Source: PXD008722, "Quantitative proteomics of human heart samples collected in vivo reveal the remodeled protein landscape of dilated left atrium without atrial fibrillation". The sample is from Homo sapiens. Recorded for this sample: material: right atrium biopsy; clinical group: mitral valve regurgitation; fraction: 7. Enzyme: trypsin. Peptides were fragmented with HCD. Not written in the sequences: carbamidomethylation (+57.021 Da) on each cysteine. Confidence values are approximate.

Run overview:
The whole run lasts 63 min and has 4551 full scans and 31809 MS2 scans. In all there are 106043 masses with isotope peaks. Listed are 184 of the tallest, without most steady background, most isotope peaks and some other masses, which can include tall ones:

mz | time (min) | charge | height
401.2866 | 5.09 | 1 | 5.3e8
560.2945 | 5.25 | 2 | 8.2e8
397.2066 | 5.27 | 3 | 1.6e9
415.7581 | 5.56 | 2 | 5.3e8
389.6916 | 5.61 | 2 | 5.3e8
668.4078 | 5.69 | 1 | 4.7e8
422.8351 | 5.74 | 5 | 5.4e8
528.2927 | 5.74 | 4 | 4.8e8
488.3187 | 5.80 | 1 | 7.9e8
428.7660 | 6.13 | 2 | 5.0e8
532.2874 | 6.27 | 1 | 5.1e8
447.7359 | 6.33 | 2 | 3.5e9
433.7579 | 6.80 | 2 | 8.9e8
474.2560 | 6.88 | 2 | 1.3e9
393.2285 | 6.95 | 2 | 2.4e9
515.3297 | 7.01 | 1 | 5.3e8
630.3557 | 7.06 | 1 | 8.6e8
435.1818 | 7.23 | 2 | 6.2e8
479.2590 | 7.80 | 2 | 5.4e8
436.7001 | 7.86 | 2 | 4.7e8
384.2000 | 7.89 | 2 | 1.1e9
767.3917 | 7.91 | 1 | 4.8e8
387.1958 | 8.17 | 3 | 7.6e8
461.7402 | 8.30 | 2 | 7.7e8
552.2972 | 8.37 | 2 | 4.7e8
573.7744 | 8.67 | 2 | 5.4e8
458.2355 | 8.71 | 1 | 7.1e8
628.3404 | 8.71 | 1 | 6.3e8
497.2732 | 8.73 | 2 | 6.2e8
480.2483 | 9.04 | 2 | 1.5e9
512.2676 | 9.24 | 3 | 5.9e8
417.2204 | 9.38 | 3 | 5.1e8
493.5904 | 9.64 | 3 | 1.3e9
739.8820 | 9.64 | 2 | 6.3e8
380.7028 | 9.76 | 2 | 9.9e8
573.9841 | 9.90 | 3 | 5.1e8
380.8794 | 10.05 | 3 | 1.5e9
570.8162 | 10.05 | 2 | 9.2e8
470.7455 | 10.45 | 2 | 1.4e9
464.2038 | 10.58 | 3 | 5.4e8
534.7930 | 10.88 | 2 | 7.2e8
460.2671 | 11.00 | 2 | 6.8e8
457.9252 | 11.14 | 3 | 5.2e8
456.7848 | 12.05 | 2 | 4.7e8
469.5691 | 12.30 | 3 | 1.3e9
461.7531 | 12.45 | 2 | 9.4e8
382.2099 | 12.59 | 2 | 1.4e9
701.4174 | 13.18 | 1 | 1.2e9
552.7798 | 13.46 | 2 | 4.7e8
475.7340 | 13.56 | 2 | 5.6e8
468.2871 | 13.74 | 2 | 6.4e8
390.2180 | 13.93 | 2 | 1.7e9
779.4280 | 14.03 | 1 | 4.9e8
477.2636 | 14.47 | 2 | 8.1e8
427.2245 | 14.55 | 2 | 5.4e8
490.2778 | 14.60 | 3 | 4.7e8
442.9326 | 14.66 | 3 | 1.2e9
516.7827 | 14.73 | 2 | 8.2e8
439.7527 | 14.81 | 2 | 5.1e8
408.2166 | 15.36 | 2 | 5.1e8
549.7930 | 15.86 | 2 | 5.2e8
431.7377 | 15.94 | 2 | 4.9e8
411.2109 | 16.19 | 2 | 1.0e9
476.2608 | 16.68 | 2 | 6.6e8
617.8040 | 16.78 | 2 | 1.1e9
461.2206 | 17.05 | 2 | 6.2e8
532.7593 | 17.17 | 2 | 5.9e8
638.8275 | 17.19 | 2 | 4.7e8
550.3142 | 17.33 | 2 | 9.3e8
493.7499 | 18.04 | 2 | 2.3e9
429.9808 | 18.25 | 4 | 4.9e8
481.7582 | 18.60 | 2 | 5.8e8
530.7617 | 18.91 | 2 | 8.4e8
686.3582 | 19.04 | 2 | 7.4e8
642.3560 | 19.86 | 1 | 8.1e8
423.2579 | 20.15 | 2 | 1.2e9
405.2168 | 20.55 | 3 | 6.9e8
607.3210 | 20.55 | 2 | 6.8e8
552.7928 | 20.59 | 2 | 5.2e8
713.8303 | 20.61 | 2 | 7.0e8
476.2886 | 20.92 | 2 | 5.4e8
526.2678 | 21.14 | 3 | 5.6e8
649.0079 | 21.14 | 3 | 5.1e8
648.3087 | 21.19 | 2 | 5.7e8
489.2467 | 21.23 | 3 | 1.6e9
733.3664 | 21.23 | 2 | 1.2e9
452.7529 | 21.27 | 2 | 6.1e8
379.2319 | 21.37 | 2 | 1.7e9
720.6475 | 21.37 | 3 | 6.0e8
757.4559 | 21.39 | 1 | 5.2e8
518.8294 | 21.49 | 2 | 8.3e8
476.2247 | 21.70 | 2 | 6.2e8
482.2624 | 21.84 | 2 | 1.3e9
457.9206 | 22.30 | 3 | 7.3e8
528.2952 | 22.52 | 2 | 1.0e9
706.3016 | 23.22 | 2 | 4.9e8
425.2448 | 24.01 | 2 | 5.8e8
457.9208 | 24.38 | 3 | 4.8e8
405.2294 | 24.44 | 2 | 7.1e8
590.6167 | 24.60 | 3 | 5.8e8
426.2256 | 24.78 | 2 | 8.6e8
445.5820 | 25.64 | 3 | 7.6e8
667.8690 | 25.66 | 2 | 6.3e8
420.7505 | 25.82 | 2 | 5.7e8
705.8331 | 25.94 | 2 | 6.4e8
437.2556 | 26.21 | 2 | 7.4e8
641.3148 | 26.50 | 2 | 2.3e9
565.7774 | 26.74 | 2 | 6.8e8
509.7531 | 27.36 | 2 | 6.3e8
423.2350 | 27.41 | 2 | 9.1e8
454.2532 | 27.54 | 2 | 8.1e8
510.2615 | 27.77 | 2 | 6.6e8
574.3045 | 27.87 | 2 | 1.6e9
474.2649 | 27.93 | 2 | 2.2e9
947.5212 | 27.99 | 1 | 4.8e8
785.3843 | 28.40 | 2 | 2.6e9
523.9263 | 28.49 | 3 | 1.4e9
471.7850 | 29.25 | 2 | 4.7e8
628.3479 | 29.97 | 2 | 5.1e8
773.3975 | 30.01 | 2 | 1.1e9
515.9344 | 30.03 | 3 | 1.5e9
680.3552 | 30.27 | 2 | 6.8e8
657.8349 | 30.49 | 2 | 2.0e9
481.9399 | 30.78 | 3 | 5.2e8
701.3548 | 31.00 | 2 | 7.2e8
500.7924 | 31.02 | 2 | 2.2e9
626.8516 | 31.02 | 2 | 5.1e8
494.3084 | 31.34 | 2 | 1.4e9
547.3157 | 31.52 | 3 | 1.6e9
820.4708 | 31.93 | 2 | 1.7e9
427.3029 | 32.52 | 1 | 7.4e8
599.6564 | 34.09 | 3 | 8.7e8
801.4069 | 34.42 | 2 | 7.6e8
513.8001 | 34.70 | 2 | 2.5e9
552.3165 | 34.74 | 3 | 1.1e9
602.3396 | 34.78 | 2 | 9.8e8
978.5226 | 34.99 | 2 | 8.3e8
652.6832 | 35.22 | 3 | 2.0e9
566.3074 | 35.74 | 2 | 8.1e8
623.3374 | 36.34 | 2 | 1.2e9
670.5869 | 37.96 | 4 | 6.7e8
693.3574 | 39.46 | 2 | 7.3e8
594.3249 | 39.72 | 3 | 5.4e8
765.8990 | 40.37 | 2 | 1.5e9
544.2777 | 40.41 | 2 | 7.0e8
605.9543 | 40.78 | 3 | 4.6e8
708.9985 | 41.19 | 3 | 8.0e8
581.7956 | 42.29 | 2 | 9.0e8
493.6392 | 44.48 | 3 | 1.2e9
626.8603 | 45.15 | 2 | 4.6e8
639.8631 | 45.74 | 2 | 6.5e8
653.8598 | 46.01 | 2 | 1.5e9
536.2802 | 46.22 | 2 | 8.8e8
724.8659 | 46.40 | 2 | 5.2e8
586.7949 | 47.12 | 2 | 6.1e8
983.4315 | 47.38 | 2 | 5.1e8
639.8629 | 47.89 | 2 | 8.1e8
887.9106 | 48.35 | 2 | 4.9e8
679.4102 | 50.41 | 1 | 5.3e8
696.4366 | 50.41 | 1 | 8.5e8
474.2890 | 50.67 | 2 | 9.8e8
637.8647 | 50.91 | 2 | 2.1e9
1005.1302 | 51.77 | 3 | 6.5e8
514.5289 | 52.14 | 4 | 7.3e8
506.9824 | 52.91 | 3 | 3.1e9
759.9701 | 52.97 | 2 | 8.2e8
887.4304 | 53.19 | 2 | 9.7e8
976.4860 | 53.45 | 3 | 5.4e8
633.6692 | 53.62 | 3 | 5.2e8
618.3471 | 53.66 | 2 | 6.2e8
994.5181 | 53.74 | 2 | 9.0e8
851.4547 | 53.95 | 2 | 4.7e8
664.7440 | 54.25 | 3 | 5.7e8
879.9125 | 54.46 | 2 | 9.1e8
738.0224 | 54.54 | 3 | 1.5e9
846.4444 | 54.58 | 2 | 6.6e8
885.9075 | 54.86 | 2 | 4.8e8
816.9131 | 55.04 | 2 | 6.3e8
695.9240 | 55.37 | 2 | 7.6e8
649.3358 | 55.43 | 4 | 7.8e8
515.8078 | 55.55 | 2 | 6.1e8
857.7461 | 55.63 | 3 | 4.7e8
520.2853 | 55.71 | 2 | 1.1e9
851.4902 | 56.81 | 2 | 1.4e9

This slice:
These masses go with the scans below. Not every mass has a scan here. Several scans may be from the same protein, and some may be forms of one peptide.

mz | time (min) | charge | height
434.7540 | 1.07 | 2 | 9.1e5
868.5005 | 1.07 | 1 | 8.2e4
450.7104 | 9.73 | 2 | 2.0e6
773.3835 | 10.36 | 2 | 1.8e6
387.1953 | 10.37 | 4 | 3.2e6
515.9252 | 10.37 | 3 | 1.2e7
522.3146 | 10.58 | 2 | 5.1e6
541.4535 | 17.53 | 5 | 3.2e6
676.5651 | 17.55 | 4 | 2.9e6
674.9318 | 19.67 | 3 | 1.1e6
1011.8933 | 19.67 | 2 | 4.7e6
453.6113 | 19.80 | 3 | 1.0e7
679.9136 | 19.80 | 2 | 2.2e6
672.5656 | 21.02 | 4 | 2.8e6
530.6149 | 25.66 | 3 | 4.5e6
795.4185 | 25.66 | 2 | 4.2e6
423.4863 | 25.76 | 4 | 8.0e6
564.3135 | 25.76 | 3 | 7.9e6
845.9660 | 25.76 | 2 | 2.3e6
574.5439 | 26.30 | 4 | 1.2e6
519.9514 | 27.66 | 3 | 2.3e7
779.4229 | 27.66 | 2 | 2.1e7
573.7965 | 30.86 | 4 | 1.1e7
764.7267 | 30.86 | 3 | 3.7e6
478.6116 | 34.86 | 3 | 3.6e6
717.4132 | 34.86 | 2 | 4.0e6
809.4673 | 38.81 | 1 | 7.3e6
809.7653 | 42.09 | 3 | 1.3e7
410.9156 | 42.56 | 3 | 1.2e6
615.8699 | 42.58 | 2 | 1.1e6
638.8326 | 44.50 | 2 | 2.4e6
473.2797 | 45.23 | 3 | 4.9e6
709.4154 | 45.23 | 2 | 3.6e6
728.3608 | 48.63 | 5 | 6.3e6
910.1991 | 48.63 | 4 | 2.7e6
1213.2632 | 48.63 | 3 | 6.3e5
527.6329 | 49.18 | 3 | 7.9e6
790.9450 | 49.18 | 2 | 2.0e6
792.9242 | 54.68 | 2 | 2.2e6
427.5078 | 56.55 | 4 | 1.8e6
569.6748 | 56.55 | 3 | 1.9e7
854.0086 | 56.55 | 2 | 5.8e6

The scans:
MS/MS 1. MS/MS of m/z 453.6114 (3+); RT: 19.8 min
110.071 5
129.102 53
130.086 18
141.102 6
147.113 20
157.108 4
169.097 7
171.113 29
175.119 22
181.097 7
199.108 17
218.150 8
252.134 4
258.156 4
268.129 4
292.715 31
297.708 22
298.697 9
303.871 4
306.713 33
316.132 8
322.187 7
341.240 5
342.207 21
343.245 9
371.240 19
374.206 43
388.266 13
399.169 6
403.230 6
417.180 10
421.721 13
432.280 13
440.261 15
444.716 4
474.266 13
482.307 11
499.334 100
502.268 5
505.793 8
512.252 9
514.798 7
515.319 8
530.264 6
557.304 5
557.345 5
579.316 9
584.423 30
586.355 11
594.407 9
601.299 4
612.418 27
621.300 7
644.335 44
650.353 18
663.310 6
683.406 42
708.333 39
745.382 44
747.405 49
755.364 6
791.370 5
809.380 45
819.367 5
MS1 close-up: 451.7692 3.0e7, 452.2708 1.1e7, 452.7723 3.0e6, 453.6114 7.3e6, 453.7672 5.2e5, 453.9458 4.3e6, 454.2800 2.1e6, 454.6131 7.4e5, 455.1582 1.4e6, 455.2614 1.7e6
Assignment: RTLKIPAM(ox)TIAK (99%)
Source protein: 60 kDa heat shock protein, mitochondrial (HSPD1, P10809)
Explained peaks:
y1-18 129.10
y1-17 130.09
y1 147.11
y2 218.15
b2 258.16
b5-18^2+ 297.71
b5^2+ 306.71
int(PAM(ox)) 316.13
y7-64^2+ 342.21
a3 343.25
b3 371.24
y7^2+ 374.21
int(PAM(ox)T) 417.18
y4 432.28
b4-17 482.31
b4 499.33
b9-18^2+ 505.79
b9^2+ 514.80
y5-64 515.32
int(PAM(ox)TI) 530.26
y5 579.32
a5 584.42
y6-64 586.36
b5-18 594.41
int(PAM(ox)TIA) 601.30
b5 612.42
y6 650.35
y7-64 683.41
y7 747.41

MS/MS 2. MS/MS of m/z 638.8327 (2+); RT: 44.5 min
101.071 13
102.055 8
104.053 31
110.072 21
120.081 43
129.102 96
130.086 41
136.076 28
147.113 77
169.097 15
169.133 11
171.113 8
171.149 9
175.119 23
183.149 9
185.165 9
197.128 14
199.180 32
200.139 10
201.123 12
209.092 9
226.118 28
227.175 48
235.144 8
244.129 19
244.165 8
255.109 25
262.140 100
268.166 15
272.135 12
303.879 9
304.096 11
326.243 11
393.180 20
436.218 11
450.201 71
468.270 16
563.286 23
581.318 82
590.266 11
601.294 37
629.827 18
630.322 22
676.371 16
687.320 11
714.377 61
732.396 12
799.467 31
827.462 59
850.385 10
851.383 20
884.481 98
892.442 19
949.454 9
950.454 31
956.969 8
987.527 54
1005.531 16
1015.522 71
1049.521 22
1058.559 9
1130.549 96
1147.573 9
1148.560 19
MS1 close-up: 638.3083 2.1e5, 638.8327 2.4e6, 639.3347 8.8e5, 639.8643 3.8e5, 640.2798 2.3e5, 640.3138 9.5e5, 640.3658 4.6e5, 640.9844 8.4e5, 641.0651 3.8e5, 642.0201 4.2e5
Assignment: DRISELLGMDK (99%)
Source protein: Ryanodine receptor 2 (RYR2, Q92736)
Explained peaks:
imm E 102.06
imm M 104.05
y1-18 129.10
y1-17 130.09
y1 147.11
int(LG) 171.11
int(LL-28) 199.18
int(IS) 201.12
int(LL) 227.18
y2-18 244.13
b2-17 255.11
y2 262.14
b2 272.14
int(GMD) 304.10
y3 393.18
y4 450.20
y5 563.29
y10^2+ 581.32
b5 601.29
p-18^2+ 629.83
p-17^2+ 630.32
y6 676.37
b6 714.38
a7 799.47
b7 827.46
b8 884.48
y8 892.44
a9 987.53
y9 1005.53
b9 1015.52
b10 1130.55

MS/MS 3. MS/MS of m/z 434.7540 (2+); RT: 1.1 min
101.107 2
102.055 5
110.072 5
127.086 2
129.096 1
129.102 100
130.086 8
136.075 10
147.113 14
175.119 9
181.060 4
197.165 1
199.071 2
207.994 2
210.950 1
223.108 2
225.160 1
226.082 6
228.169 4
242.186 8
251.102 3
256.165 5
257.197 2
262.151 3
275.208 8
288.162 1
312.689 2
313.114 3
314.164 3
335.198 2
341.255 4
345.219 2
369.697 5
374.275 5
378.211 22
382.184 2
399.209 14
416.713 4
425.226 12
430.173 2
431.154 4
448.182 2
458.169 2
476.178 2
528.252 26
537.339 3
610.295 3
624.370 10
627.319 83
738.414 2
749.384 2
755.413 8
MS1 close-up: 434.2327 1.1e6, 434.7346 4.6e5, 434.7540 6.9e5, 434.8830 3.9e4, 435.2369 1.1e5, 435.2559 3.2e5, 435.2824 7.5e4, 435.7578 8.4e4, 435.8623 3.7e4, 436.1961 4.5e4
Assignment: LKVEHSR (99%)
Source protein: Ryanodine receptor 2 (RYR2, Q92736)
Explained peaks:
imm K 101.11
imm E 102.06
imm H 110.07
y1 175.12
b2-17 225.16
int(KV) 228.17
b2 242.19
y2 262.15
y5^2+ 314.16
b3 341.26
y6-17^2+ 369.70
y6^2+ 378.21
y3-17 382.18
y3 399.21
y4 528.25
y5-17 610.30
y5 627.32
y6 755.41

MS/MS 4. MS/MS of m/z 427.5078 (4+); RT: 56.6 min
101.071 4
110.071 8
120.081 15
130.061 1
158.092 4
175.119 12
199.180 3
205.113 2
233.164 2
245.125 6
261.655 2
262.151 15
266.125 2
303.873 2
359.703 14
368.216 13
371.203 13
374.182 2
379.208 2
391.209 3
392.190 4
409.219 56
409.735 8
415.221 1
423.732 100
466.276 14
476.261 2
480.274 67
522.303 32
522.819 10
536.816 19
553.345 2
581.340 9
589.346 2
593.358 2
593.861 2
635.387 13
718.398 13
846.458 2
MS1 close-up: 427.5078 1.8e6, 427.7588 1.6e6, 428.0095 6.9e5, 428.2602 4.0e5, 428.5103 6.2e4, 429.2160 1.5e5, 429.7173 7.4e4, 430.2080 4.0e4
Assignment: RVDPLHQLILLFSR (99%)
Source protein: Ryanodine receptor 2 (RYR2, Q92736)
Explained peaks:
imm Q 101.07
imm H 110.07
b2-17^2+ 120.08
y1-17 158.09
y1 175.12
y3^2+ 205.11
y2-17 245.13
y4^2+ 261.66
y2 262.15
int(HQ) 266.13
b6^2+ 359.70
b3 371.20
int(LHQ) 379.21
y3-18 391.21
y3-17 392.19
y3 409.22
b7-17^2+ 415.22
b7^2+ 423.73
int(PLHQ) 476.26
b8^2+ 480.27
y4 522.30
b9^2+ 536.82
a5 553.35
b5 581.34
int(PLHQL) 589.35
b10^2+ 593.36
b10^2+ 13C 593.86
y5 635.39
b6 718.40
b7 846.46

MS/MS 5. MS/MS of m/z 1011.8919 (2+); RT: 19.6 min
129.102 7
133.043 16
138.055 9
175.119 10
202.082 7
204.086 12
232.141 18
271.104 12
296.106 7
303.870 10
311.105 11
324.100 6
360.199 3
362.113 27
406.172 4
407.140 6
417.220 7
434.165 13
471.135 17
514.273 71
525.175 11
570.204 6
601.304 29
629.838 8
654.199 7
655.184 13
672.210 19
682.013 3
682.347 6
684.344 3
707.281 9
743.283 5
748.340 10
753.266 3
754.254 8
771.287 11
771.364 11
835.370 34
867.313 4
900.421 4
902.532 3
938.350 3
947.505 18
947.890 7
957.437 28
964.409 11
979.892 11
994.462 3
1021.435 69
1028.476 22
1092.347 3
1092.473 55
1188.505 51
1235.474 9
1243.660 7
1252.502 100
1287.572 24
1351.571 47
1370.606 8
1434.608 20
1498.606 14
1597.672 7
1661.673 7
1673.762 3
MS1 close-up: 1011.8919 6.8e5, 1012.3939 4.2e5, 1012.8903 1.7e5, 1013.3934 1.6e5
Assignment: SNCYM(ox)VCAGESM(ox)SPGQGR (99%)
Source protein: Ryanodine receptor 2 (RYR2, Q92736)
Explained peaks:
imm C(cam) 133.04
y1 175.12
b2 202.08
y2 232.14
int(CY-28) 296.11
int(YM(ox)) 311.11
int(CY) 324.10
y3 360.20
b3 362.11
int(M(ox)VC) 407.14
y4 417.22
int(CYM(ox)) 471.14
y5 514.27
b4 525.18
int(CYM(ox)V) 570.20
y6 601.30
b5-18 654.20
b5-17 655.18
b5 672.21
y7-64 684.34
b6-64 707.28
a6 743.28
y7 748.34
b6-18 753.27
b6-17 754.25
b6 771.29
y8 835.37
b7-64 867.31
y9-64 900.42
b8-64 938.35
y10-64 957.44
y9 964.41
p-64^2+ 979.89
y10 1021.44
y11-64 1028.48
y11 1092.47
y12-64 1188.51
y12-17 1235.47
y12 1252.50
y13-64 1287.57
y13 1351.57
y14-64 1434.61
y14 1498.61
y15-64 1597.67
y15 1661.67

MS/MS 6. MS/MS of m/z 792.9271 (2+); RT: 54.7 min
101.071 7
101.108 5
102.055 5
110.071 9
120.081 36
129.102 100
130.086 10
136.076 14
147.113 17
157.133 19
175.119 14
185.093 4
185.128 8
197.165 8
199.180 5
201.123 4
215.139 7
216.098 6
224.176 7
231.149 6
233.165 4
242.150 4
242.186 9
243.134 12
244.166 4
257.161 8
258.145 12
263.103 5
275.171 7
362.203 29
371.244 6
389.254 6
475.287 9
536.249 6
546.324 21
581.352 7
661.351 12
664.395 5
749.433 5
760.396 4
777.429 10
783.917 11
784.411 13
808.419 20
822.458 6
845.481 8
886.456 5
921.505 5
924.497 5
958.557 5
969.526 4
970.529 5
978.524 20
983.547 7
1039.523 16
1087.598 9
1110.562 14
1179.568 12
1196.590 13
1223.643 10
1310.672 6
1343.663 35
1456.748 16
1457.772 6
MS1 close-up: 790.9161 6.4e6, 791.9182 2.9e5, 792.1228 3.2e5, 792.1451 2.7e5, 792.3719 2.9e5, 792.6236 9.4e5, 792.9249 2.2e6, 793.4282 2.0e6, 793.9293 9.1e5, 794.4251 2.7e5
Assignment: KLFW(diox)GIFDALSQK (90%)
Source protein: Ryanodine receptor 2 (RYR2, Q92736)
Explained peaks:
imm Q 101.07
a1 101.11
imm F 120.08
y1-18 129.10
y1-17 130.09
y1 147.11
int(AL-28) 157.13
int(AL) 185.13
int(LS) 201.12
int(SQ) 216.10
b2-18 224.18
b2 242.19
y2-18 257.16
y2-17 258.15
int(FD) 263.10
y2 275.17
y3 362.20
b3-18 371.24
b3 389.25
y4 475.29
int(LFW(diox)G) 536.25
y5 546.32
y6 661.35
a6 749.43
b6-17 760.40
b6 777.43
p-18^2+ 783.92
p-17^2+ 784.41
y7 808.42
y8 921.51
b7 924.50
y9 978.52
b8 1039.52
b9 1110.56
y10-17 1179.57
y10 1196.59
b10 1223.64
b11 1310.67
y11 1343.66
y12 1456.75

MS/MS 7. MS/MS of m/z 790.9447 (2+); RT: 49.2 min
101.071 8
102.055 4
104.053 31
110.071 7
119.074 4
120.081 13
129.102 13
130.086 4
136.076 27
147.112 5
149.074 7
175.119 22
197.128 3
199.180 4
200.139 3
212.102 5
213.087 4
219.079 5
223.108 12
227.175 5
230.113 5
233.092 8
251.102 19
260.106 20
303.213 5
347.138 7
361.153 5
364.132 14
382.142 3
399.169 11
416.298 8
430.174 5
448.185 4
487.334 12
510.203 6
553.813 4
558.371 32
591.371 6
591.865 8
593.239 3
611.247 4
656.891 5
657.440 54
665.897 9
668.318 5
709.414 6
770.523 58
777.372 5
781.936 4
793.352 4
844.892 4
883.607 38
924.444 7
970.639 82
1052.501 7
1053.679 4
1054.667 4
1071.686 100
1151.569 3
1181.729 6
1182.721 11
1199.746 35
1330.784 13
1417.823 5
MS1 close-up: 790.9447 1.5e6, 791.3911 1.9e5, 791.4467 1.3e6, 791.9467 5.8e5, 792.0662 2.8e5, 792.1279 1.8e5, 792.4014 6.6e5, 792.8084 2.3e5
Assignment: YSMQTSLIVAALKR (99%)
Source protein: Ryanodine receptor 2 (RYR2, Q92736)
Explained peaks:
imm Q 101.07
imm M 104.05
imm Y 136.08
y1 175.12
int(LI-28) 199.18
int(QT-18) 212.10
int(SM) 219.08
a2 223.11
int(LI) 227.18
int(QT) 230.11
b2-18 233.09
b2 251.10
int(MQ) 260.11
y2 303.21
int(SMQ) 347.14
int(MQT) 361.15
b3-18 364.13
b3 382.14
y3 416.30
int(SMQT) 448.19
y4 487.33
b4 510.20
y5 558.37
y11-18^2+ 591.37
y11-17^2+ 591.87
b5-18 593.24
b5 611.25
y12-18^2+ 656.89
y6 657.44
y12^2+ 665.90
y13^2+ 709.41
y7 770.52
p-18^2+ 781.94
b7-18 793.35
y8 883.61
b8 924.44
y9 970.64
y10-18 1053.68
y10-17 1054.67
y10 1071.69
y11-18 1181.73
y11-17 1182.72
y11 1199.75
y12 1330.78
y13 1417.82

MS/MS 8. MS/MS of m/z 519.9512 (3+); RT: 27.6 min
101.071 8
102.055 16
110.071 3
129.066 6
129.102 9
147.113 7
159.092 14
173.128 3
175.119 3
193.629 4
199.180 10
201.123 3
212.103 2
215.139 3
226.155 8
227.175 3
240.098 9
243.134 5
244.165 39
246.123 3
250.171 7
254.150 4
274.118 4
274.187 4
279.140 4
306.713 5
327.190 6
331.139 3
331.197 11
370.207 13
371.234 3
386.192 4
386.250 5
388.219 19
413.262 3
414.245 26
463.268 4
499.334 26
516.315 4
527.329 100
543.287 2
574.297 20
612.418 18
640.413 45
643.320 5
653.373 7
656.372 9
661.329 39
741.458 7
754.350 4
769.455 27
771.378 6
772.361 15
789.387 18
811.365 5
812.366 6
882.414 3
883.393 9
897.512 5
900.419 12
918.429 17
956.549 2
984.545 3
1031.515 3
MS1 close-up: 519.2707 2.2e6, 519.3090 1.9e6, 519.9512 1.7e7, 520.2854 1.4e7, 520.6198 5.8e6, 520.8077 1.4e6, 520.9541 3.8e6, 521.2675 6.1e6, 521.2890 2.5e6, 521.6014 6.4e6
Assignment: GRTVIIEQSWGSPK (99%)
Source protein: 60 kDa heat shock protein, mitochondrial (HSPD1, P10809)
Explained peaks:
imm Q 101.07
imm E 102.06
y1-18 129.10
y1 147.11
imm W 159.09
int(TV-28) 173.13
int(II-28) 199.18
int(TV) 201.12
int(IE-28) 215.14
y2-18 226.16
int(II) 227.18
int(IE) 243.13
y2 244.17
int(SW-28) 246.12
int(SW) 274.12
y5-17^2+ 279.14
int(SWG) 331.14
y3 331.20
y4-18 370.21
y7-18^2+ 386.19
a4 386.25
y4 388.22
b4 414.25
a5 499.33
b5 527.33
y5 574.30
a6 612.42
b6 640.41
y6-18 643.32
y6 661.33
a7 741.46
b7 769.46
y7-18 771.38
y7-17 772.36
y7 789.39
b8 897.51
y8-18 900.42
y8 918.43
a9 956.55
b9 984.55
y9 1031.52

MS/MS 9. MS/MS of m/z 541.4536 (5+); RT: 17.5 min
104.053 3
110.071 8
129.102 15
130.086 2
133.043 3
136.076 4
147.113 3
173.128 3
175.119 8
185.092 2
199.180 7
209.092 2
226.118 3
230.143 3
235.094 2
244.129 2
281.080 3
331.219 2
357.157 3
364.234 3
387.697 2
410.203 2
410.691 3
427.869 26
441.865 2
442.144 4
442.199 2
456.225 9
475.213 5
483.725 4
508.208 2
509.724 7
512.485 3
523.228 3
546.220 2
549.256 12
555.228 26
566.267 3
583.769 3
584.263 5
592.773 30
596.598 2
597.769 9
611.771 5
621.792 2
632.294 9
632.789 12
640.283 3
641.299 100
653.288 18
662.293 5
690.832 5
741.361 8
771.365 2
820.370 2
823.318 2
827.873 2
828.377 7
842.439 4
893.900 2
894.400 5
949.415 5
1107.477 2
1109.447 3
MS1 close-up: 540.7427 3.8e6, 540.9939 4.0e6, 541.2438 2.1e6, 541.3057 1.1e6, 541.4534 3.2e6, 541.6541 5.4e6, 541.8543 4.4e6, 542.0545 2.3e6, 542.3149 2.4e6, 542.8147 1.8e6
Assignment: LLHGHM(ox)DECLTVPSGEHGEEQRR (99%)
Source protein: Ryanodine receptor 2 (RYR2, Q92736)
Explained peaks:
imm M 104.05
imm H 110.07
imm C(cam) 133.04
y1 175.12
int(PS) 185.09
a2 199.18
y3^2+ 230.14
y2 331.22
b3 364.23
y6^2+ 387.70
b7^2+ 410.69
y11^3+ 427.87
b11^3+ 441.87
b11^3+ 13C 442.20
y7^2+ 456.23
b8^2+ 475.21
b9-18^2+ 546.22
y9^2+ 549.26
b9^2+ 555.23
y10-18^2+ 583.77
y10-17^2+ 584.26
y10^2+ 592.77
b10^2+ 611.77
y11-18^2+ 632.29
y11-17^2+ 632.79
y11^2+ 641.30
b11-18^2+ 653.29
b11^2+ 662.29
y12^2+ 690.83
y13^2+ 741.36
b7 820.37
b8 949.42
b9 1109.45

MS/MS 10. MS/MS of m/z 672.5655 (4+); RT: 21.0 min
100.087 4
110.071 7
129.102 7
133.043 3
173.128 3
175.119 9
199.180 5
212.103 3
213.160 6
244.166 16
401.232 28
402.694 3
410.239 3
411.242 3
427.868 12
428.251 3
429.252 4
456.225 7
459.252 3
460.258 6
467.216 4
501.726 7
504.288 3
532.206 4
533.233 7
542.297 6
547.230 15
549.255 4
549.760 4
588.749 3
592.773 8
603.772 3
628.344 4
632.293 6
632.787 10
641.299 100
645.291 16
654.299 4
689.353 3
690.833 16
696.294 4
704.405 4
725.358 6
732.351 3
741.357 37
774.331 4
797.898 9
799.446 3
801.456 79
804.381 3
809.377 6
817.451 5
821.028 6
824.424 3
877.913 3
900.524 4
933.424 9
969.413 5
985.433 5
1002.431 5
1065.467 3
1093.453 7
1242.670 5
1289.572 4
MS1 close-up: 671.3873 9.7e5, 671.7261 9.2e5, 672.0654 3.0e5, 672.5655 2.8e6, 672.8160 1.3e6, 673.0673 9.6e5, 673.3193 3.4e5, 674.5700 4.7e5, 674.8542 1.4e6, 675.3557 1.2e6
Against scan 9, the neutral mass is about 16.00 Da lighter. The peaks in common include that scan's y1, y7^2+, y9^2+, y10^2+, y11^2+, y11^3+, y12^2+ and y13^2+. Shifted by that mass, divided by the ion's charge: scan 9's b7 to 804.38, b7^2+ to 402.69, b8 to 933.42, b8^2+ to 467.22, b9 to 1093.45.
Assignment: LLHGHMDECLTVPSGEHGEEQRR (99%)
Source protein: Ryanodine receptor 2 (RYR2, Q92736)
Explained peaks:
imm H 110.07
imm C(cam) 133.04
y1 175.12
a2 199.18
b7^2+ 402.69
y11^3+ 427.87
y7^2+ 456.23
b8^2+ 467.22
b9^2+ 547.23
y9^2+ 549.26
y9^2+ 13C 549.76
y10^2+ 592.77
b10^2+ 603.77
y11-18^2+ 632.29
y11-17^2+ 632.79
y11^2+ 641.30
b11-18^2+ 645.29
b11^2+ 654.30
b6 689.35
y12^2+ 690.83
y13-18^2+ 732.35
y13^2+ 741.36
y14^2+ 797.90
b7 804.38
y21^3+ 821.03
y15^2+ 877.91
b8 933.42
y18^2+ 1065.47
b9 1093.45
b11-18 1289.57

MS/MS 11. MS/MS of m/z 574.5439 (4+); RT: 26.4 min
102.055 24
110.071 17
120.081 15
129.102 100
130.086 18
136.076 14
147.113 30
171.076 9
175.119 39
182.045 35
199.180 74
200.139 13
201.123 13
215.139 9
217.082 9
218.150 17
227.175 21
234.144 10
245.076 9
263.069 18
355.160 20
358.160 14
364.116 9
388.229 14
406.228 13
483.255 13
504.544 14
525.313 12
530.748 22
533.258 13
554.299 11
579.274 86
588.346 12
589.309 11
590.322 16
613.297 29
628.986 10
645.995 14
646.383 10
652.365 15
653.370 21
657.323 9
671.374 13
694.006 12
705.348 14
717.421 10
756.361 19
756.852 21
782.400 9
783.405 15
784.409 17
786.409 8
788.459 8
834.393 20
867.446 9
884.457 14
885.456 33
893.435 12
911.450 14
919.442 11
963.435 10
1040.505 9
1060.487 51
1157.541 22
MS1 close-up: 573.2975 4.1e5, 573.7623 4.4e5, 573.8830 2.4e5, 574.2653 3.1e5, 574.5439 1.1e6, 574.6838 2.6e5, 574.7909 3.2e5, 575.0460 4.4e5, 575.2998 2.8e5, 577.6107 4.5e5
Assignment: LIEDLAKPGAEPPEEDEGTKR via the M+1 peak (90%)
Source protein: Ryanodine receptor 2 (RYR2, Q92736)
Explained peaks:
imm E 102.06
y1 175.12
a2 199.18
b2 227.18
int(PGAE) 355.16
int(IED) 358.16
y9^2+ 530.75
y10^2+ 579.27
y5 590.32
y6 705.35
y7 834.39
y8 963.44
y9 1060.49
y10 1157.54

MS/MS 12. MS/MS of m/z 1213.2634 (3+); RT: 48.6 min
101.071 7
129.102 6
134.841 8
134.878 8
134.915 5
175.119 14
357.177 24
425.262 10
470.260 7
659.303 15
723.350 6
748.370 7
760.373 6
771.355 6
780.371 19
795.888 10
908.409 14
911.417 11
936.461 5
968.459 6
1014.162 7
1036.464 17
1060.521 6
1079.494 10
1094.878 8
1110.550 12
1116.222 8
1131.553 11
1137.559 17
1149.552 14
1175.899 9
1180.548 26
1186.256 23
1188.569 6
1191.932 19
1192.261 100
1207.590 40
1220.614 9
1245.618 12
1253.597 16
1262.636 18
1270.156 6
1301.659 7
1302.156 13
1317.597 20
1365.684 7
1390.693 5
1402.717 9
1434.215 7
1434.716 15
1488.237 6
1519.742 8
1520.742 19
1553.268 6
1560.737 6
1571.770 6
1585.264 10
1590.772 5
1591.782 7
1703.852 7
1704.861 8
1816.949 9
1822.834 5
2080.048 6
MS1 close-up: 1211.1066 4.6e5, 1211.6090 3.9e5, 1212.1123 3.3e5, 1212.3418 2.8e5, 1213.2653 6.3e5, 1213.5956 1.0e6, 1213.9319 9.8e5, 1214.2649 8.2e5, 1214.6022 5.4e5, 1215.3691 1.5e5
Assignment: IDQLEGDHQLIQEALIFDNKHTNYTM(ox)EHIR (99%)
Source protein: Alpha-actinin-1 (ACTN1, P12814)
Explained peaks:
imm Q 101.07
y1 175.12
b3 357.18
y3 425.26
b4 470.26
y10^2+ 659.30
y11^2+ 723.35
y12-64^2+ 748.37
b13^2+ 760.37
b7 771.36
y12^2+ 780.37
b14^2+ 795.89
b8 908.41
y14^2+ 911.42
b9 1036.46
y8 1079.49
b10 1149.55
y9 1180.55
y19^2+ 1188.57
p-64^3+ 1191.93
p-17^3+ 1207.59
b21-18^2+ 1220.61
b11-17 1245.62
y10-64 1253.60
b11 1262.64
y21^2+ 1301.66
y21^2+ 13C 1302.16
y10 1317.60
y22^2+ 1365.68
b12 1390.69
y23^2+ 1434.22
y23^2+ 13C 1434.72
b13 1519.74
b14 1590.77
b14 13C 1591.78
b15 1703.85
b15 13C 1704.86
b16 1816.95

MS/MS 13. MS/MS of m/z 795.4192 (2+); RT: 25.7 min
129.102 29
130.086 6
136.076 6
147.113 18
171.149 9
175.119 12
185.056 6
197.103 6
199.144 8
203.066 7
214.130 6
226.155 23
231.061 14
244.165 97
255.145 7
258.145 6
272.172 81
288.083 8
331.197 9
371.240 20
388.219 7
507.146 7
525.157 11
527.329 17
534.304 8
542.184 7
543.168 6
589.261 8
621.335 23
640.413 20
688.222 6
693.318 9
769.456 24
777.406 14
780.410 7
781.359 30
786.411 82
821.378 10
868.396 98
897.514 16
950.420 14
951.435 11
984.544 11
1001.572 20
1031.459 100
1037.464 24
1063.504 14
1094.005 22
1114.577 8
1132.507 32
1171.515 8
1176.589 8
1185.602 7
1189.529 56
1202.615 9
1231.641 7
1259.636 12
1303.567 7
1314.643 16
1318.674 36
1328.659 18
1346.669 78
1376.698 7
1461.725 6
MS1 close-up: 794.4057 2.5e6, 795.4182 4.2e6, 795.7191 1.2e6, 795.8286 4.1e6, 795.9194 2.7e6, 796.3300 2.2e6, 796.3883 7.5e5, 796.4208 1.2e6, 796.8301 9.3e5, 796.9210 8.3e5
Against scan 8, this peptide measures about 31.99 Da heavier. Shared peaks include scan 8's b6, b7, b8, b9, y1, y2, y3 and y4. Shifted by that mass: that scan's y6 to 693.32, y7 to 821.38, y8 to 950.42, y9 to 1063.50.
Assignment: GRTVIIEQSW(diox)GSPK (90%)
Source protein: 60 kDa heat shock protein, mitochondrial (HSPD1, P10809)
Explained peaks:
y1-18 129.10
y1-17 130.09
y1 147.11
b2-17 197.10
b2 214.13
y2-18 226.16
y2 244.17
y3 331.20
y4 388.22
b5 527.33
y5-17 589.26
b6 640.41
y6 693.32
b7 769.46
p-18^2+ 786.41
y7 821.38
b8 897.51
y8 950.42
b9 984.54
y9 1063.50
y10 1176.59
b10 1202.62
a11 1231.64
b11 1259.64
a12 1318.67
b12-18 1328.66
b12 1346.67
y12 1376.70

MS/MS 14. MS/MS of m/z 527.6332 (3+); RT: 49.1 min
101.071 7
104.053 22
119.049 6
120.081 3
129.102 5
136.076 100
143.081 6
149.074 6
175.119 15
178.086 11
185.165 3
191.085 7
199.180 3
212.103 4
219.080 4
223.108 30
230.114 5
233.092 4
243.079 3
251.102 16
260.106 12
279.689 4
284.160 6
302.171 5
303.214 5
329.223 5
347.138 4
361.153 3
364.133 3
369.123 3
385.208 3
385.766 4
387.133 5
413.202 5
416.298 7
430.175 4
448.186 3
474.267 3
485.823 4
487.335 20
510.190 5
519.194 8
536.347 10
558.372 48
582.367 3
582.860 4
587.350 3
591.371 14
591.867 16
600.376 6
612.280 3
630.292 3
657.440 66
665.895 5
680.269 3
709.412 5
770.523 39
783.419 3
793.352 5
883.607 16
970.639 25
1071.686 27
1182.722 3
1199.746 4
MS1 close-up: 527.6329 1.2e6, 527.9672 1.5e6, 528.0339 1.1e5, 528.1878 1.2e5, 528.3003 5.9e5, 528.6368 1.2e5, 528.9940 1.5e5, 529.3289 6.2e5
Same neutral mass as scan 7, at another charge and at about the same time. Recurring here: scan 7's y6, y7, y8, y9, y10, y11, y12^2+ and y13^2+.
Assignment: YSMQTSLIVAALKR (99%)
Source protein: Ryanodine receptor 2 (RYR2, Q92736)
Explained peaks:
imm Q 101.07
imm M 104.05
imm Y 136.08
int(AA) 143.08
y1 175.12
int(SM-28) 191.09
int(QT-18) 212.10
int(SM) 219.08
a2 223.11
int(QT) 230.11
b2-18 233.09
b2 251.10
int(MQ) 260.11
y5^2+ 279.69
int(TSL-18) 284.16
int(TSL) 302.17
y2 303.21
y6^2+ 329.22
int(SMQ) 347.14
int(MQT) 361.15
b3-18 364.13
y7^2+ 385.77
y3 416.30
int(SMQT) 448.19
y9^2+ 485.82
y4 487.34
y10^2+ 536.35
y5 558.37
y11-18^2+ 591.37
y11-17^2+ 591.87
y11^2+ 600.38
y6 657.44
y12^2+ 665.90
b6-18 680.27
y13^2+ 709.41
y7 770.52
b7-18 793.35
y8 883.61
y9 970.64
y10 1071.69
y11-17 1182.72
y11 1199.75

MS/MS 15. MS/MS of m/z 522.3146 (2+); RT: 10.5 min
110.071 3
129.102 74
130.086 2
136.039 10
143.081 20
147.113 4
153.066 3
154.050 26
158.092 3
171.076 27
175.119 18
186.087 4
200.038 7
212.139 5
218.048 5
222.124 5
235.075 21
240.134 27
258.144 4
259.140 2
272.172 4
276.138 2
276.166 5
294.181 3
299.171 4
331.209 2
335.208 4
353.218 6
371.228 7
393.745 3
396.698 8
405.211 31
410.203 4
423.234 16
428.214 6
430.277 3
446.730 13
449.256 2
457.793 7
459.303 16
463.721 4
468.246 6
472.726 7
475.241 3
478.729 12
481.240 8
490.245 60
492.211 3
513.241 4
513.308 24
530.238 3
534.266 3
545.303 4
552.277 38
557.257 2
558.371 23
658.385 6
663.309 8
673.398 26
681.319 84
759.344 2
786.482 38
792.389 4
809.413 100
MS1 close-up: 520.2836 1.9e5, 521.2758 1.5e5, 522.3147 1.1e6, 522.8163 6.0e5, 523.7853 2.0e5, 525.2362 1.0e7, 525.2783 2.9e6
Assignment: EKLDVGVRK (99%)
Source protein: Ryanodine receptor 2 (RYR2, Q92736)
Explained peaks:
y1-18 129.10
y1-17 130.09
y1 147.11
b2-18 240.13
b2 258.14
b3-18 353.22
b3 371.23
y7^2+ 393.75
b8^2+ 449.26
y8^2+ 457.79
y4 459.30
b4-18 468.25
p-18^2+ 513.31
y5 558.37
y6 673.40
y7 786.48

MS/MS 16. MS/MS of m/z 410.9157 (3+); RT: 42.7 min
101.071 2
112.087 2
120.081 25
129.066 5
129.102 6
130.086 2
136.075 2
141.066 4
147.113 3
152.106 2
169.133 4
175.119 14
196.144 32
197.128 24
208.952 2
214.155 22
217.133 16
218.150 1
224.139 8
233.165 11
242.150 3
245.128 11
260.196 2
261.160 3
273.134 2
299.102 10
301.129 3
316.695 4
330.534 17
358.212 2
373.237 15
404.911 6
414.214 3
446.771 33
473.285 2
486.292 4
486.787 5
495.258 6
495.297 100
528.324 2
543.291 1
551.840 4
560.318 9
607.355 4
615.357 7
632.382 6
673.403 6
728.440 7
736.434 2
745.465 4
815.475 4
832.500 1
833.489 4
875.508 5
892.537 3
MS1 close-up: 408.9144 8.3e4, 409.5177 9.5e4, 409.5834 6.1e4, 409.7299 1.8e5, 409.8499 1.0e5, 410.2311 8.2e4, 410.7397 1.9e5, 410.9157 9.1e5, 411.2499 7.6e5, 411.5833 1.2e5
Assignment: QLPFLSTLRR (99%)
Source protein: Spermatogenesis-associated protein 20 (SPATA20, Q8TB22)
Explained peaks:
a1 101.07
imm R-17 112.09
imm F 120.08
y1 175.12
a2 214.16
int(PF-28) 217.13
b2-18 224.14
int(FL-28) 233.17
b2 242.15
int(PF) 245.13
int(FL) 261.16
y5^2+ 316.70
y8^3+ 330.53
int(LPF) 358.21
y6^2+ 373.24
p-18^3+ 404.91
y7^2+ 446.77
y8-18^2+ 486.29
y8-17^2+ 486.79
y8^2+ 495.30
y4-17 528.32
y9^2+ 551.84
y5-17 615.36
y5 632.38
y6-17 728.44
y6 745.47
y7-17 875.51
y7 892.54

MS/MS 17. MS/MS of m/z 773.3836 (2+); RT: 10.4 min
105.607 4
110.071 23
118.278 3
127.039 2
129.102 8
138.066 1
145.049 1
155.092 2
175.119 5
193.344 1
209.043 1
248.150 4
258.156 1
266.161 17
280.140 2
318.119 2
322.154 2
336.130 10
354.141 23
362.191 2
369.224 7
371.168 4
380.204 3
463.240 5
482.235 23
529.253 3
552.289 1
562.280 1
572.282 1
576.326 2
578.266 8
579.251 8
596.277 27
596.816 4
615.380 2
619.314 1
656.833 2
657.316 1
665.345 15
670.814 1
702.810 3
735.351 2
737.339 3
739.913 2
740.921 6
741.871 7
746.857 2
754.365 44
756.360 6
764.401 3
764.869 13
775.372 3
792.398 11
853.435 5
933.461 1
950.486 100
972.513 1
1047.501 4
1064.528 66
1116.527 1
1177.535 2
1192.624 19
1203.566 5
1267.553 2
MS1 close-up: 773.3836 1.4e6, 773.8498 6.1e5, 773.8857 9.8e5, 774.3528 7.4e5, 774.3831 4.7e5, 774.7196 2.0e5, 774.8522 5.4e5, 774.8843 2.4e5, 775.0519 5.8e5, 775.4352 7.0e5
Assignment: SEHKNPVPQCPPR (99%)
Source protein: Ryanodine receptor 2 (RYR2, Q92736)
Explained peaks:
imm H 110.07
y1 175.12
int(HK) 266.16
b3-18 336.13
b3 354.14
y3 369.22
int(HKN) 380.20
b4 482.24
y4 529.25
b5-18 578.27
b5-17 579.25
b5 596.28
y10^2+ 596.82
y11-17^2+ 656.83
y5 657.32
y11^2+ 665.35
y6-17 737.34
y6 754.37
a7 764.40
p-17^2+ 764.87
b7-17 775.37
b7 792.40
y7 853.44
y8-17 933.46
y8 950.49
y9-17 1047.50
y9 1064.53
b10 1177.54
y10 1192.62

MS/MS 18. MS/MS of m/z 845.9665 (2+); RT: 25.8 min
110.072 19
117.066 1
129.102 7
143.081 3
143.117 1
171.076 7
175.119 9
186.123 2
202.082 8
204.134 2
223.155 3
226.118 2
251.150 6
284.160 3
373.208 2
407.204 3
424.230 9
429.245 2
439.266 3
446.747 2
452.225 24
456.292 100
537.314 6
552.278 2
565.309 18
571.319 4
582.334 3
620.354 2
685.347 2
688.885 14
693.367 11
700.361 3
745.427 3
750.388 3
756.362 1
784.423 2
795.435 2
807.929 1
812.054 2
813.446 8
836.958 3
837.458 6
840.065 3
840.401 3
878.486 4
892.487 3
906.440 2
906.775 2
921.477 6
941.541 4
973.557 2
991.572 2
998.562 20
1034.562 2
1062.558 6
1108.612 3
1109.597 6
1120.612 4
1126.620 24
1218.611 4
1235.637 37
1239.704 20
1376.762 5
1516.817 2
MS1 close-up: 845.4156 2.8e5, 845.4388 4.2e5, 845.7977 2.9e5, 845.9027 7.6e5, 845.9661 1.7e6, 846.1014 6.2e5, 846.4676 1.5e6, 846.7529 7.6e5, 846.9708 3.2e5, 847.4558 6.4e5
Assignment: SNIHLQGKLEDPAIR (99%)
Source protein: Ryanodine receptor 2 (RYR2, Q92736)
Explained peaks:
imm H 110.07
y1 175.12
int(GK) 186.12
b2 202.08
int(IH-28) 223.16
int(IH) 251.15
a4 424.23
y4-17 439.27
b4 452.23
y4 456.29
a5 537.31
b5 565.31
y5 571.32
y11^2+ 620.35
y12^2+ 688.89
b6 693.37
y6 700.36
y13^2+ 745.43
b7 750.39
y7-18 795.44
y7 813.45
p-18^2+ 836.96
p-17^2+ 837.46
b8 878.49
y8 941.54
b9-18 973.56
b9 991.57
y9 998.56
y10-18 1108.61
y10-17 1109.60
b10 1120.61
y10 1126.62
b11-17 1218.61
b11 1235.64
y11 1239.70
y12 1376.76
b14 1516.82

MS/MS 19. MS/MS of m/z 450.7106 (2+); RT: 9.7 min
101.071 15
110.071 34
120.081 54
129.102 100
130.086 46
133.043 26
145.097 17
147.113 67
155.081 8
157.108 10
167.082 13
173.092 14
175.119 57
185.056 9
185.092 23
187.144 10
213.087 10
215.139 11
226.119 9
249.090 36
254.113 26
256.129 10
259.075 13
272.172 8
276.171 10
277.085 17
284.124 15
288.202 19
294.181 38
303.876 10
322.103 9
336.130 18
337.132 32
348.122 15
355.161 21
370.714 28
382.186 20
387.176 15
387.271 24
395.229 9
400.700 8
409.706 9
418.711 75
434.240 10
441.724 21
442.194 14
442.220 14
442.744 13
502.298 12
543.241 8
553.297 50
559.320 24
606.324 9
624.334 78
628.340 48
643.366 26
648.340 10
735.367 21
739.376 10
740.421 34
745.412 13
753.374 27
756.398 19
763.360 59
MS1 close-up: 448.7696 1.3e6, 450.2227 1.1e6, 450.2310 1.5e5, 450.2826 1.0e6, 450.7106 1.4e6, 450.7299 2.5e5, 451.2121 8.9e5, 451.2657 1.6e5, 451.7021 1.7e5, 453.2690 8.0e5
Assignment: M(ox)EATGTFK (99%)
Source protein: Long-chain fatty acid transport protein 6 (SLC27A6, Q9Y2P4)
Explained peaks:
imm F 120.08
y1-18 129.10
y1-17 130.09
y1 147.11
b2-64 213.09
a2 249.09
b2-18 259.08
y2-18 276.17
b2 277.09
b3-64 284.12
y2 294.18
b3 348.12
y3 395.23
p-64^2+ 418.71
y4-18 434.24
p-17^2+ 442.19
b6-64 543.24
y5 553.30
y6-18 606.32
y6 624.33
y7-18 735.37
y7 753.37

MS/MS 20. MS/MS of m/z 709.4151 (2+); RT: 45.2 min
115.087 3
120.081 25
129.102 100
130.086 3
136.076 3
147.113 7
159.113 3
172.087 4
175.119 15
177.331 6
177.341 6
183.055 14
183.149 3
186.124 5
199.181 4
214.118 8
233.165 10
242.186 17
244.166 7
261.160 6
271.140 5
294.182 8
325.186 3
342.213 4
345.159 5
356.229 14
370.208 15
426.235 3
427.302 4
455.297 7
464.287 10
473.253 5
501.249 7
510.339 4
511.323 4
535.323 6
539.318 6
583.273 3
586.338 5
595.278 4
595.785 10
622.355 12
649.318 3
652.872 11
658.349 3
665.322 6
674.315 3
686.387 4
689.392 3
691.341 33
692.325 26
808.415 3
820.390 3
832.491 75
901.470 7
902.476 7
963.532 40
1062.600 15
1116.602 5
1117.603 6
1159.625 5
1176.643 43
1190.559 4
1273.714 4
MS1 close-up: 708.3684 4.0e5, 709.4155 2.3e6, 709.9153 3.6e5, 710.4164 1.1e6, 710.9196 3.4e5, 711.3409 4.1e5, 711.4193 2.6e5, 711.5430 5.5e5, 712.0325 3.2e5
Assignment: IKNVMPLSAGLFK (99%)
Source protein: Ryanodine receptor 2 (RYR2, Q92736)
Explained peaks:
imm F 120.08
y1-18 129.10
y1-17 130.09
y1 147.11
int(NV-28) 186.12
int(NV) 214.12
int(LF-28) 233.17
b2 242.19
int(LF) 261.16
y2 294.18
int(KNV) 342.21
int(NVM) 345.16
b3 356.23
int(PLSAG) 426.24
a4 427.30
b4 455.30
y4 464.29
int(KNVM) 473.25
y5 535.32
int(PLSAGL) 539.32
b5 586.34
y6 622.36
y12^2+ 652.87
y8 832.49
y9 963.53
y10 1062.60
y11-17 1159.63
y11 1176.64

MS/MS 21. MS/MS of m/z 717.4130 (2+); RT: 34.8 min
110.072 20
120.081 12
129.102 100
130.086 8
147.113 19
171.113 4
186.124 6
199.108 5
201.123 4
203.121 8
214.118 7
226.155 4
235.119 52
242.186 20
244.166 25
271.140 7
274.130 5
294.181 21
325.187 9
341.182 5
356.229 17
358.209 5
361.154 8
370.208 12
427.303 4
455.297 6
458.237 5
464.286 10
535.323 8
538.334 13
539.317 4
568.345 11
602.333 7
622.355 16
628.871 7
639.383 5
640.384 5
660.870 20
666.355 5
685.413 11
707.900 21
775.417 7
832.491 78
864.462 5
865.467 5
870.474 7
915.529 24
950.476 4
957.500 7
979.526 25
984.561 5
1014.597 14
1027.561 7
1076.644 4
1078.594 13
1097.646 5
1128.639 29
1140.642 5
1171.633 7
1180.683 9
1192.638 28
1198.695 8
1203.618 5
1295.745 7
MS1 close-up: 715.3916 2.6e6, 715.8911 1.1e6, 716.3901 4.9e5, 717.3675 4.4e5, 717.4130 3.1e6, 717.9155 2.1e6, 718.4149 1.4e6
Compared with scan 20, the neutral mass is about 16.00 Da heavier. Recurring here: scan 20's b3, b4, y1, y2, y4, y5, y6 and y8. Moved by the same mass, divided by the ion's charge: scan 20's b5 to 602.33, y9 to 979.53, y10 to 1078.59, y11 to 1192.64, y12^2+ to 660.87.
Assignment: IKNVM(ox)PLSAGLFK (99%)
Source protein: Ryanodine receptor 2 (RYR2, Q92736)
Explained peaks:
imm F 120.08
y1-18 129.10
y1-17 130.09
y1 147.11
b2 242.19
y2 294.18
b3 356.23
int(NVM(ox)) 361.15
a4 427.30
b4 455.30
y4 464.29
y5 535.32
b5-64 538.33
int(PLSAGL) 539.32
b5 602.33
y6 622.36
y12-64^2+ 628.87
y12^2+ 660.87
p-64^2+ 685.41
y8 832.49
y9-64 915.53
y9 979.53
y10-64 1014.60
b10 1027.56
b11-64 1076.64
y10 1078.59
y11-64 1128.64
b11 1140.64
y11 1192.64

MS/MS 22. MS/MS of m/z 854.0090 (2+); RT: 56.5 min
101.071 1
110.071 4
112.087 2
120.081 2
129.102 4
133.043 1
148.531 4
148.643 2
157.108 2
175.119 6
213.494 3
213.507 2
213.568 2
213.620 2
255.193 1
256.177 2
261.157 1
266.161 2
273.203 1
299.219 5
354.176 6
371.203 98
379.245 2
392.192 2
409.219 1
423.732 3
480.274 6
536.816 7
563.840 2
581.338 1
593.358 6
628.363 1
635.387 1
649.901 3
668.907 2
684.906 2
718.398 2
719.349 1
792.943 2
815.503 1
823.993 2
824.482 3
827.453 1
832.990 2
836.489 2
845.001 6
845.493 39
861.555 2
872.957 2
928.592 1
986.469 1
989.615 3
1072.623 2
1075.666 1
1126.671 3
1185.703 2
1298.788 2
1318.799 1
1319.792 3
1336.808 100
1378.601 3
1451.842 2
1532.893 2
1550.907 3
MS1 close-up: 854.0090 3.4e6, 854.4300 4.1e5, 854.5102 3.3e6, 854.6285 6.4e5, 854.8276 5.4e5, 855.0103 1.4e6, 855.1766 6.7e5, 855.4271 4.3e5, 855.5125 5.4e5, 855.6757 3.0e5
The same neutral mass as scan 4, in a different charge state and at about the same time. The peaks in common include that scan's b6, b7^2+, b8^2+, b9^2+, b10^2+, y1, y3 and y5.
Assignment: RVDPLHQLILLFSR (99%)
Source protein: Ryanodine receptor 2 (RYR2, Q92736)
Explained peaks:
imm Q 101.07
imm H 110.07
imm R-17 112.09
imm F 120.08
y1-18 157.11
y1 175.12
b2 256.18
b3-17 354.18
b3 371.20
y3-17 392.19
y3 409.22
b7^2+ 423.73
b8^2+ 480.27
b9^2+ 536.82
y9^2+ 563.84
b5 581.34
b10^2+ 593.36
y5 635.39
b11^2+ 649.90
y11^2+ 668.91
b6 718.40
p-18^2+ 845.00
p-17^2+ 845.49
y7 861.56
y8 989.62
b9 1072.62
y9 1126.67
b10 1185.70
b11 1298.79
y11-18 1318.80
y11-17 1319.79
y11 1336.81
y12 1451.84
b13 1532.89
y13 1550.91

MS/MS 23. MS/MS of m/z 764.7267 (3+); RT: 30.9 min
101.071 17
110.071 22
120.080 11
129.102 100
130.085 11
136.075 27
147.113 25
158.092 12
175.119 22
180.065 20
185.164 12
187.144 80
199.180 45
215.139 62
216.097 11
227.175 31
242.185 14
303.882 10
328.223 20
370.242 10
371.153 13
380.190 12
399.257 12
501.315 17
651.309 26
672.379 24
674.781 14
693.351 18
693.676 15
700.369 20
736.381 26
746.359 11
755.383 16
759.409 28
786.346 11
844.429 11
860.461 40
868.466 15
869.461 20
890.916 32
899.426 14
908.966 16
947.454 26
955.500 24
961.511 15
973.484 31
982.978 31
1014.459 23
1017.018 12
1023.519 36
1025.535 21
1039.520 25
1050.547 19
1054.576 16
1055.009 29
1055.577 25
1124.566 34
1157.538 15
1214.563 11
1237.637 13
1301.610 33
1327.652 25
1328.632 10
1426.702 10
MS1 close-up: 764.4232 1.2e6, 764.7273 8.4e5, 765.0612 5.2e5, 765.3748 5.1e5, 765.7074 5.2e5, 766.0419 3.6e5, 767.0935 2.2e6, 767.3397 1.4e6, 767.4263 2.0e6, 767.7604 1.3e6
Assignment: TLLALGCHVGISDEHAEDKVK (90%)
Source protein: Ryanodine receptor 2 (RYR2, Q92736)
Explained peaks:
imm H 110.07
y1-18 129.10
y1-17 130.09
y1 147.11
a2 187.14
b2 215.14
b3 328.22
b4 399.26
y19^3+ 693.35
y16^2+ 890.92
y17^2+ 947.45
y18^2+ 982.98
y19^2+ 1039.52
y10 1157.54
y12 1327.65
y13 1426.70

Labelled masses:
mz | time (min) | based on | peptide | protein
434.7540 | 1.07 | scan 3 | LKVEHSR | RYR2
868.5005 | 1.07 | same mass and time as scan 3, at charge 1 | LKVEHSR | RYR2
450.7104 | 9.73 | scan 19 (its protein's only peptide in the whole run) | M(ox)EATGTFK | SLC27A6 (rests on one peptide)
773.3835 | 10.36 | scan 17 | SEHKNPVPQCPPR | RYR2
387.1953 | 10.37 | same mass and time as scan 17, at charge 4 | SEHKNPVPQCPPR | RYR2
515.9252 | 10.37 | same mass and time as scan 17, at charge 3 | SEHKNPVPQCPPR | RYR2
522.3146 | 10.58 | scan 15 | EKLDVGVRK | RYR2
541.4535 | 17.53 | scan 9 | LLHGHM(ox)DECLTVPSGEHGEEQRR | RYR2
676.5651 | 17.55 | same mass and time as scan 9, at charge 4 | LLHGHM(ox)DECLTVPSGEHGEEQRR | RYR2
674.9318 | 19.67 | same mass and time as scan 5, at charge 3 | SNCYM(ox)VCAGESM(ox)SPGQGR | RYR2
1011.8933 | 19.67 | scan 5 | SNCYM(ox)VCAGESM(ox)SPGQGR | RYR2
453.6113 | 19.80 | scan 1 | RTLKIPAM(ox)TIAK | HSPD1
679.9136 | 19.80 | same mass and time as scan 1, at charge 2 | RTLKIPAM(ox)TIAK | HSPD1
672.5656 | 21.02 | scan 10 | LLHGHMDECLTVPSGEHGEEQRR | RYR2
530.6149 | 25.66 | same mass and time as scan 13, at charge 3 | GRTVIIEQSW(diox)GSPK | HSPD1
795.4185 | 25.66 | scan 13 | GRTVIIEQSW(diox)GSPK | HSPD1
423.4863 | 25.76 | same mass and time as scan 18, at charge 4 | SNIHLQGKLEDPAIR | RYR2
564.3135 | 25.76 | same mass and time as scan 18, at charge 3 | SNIHLQGKLEDPAIR | RYR2
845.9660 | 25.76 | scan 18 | SNIHLQGKLEDPAIR | RYR2
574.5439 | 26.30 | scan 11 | LIEDLAKPGAEPPEEDEGTKR via the M+1 peak | RYR2
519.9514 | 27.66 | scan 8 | GRTVIIEQSWGSPK | HSPD1
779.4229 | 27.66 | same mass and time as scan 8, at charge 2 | GRTVIIEQSWGSPK | HSPD1
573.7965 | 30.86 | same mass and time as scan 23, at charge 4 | TLLALGCHVGISDEHAEDKVK | RYR2
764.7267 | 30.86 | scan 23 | TLLALGCHVGISDEHAEDKVK | RYR2
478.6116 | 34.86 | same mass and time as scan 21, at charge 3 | IKNVM(ox)PLSAGLFK | RYR2
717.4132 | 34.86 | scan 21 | IKNVM(ox)PLSAGLFK | RYR2
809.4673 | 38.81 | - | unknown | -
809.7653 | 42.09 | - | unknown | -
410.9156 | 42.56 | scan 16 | QLPFLSTLRR | SPATA20
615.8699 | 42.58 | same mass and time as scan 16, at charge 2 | QLPFLSTLRR | SPATA20
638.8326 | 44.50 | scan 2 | DRISELLGMDK | RYR2
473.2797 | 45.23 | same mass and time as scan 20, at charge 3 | IKNVMPLSAGLFK | RYR2
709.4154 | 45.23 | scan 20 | IKNVMPLSAGLFK | RYR2
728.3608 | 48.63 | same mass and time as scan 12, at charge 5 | IDQLEGDHQLIQEALIFDNKHTNYTM(ox)EHIR | ACTN1
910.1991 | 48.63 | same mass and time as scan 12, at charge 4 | IDQLEGDHQLIQEALIFDNKHTNYTM(ox)EHIR | ACTN1
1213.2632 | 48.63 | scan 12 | IDQLEGDHQLIQEALIFDNKHTNYTM(ox)EHIR | ACTN1
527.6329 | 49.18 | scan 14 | YSMQTSLIVAALKR | RYR2
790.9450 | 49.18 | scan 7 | YSMQTSLIVAALKR | RYR2
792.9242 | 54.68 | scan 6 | KLFW(diox)GIFDALSQK | RYR2
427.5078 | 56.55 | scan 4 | RVDPLHQLILLFSR | RYR2
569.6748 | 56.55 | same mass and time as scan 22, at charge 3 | RVDPLHQLILLFSR | RYR2
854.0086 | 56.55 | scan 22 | RVDPLHQLILLFSR | RYR2

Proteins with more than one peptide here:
- Scans 1, 8 and 13: 2 peptides of 60 kDa heat shock protein, mitochondrial (HSPD1, P10809). These scans cover residues 59-72 and 470-481 of its 573 residues.
- Scans 2, 3, 4, 5, 6, 7, 9, 10, 11, 14, 15, 17, 18, 20, 21, 22 and 23: 13 peptides of Ryanodine receptor 2 (RYR2, Q92736). These scans cover residues 236-258, 336-344, 832-838, 942-962, 1483-1500, 1560-1585, 2643-2655, 3459-3472, 3511-3525, 3640-3673 and 4664-4674 of its 4967 residues.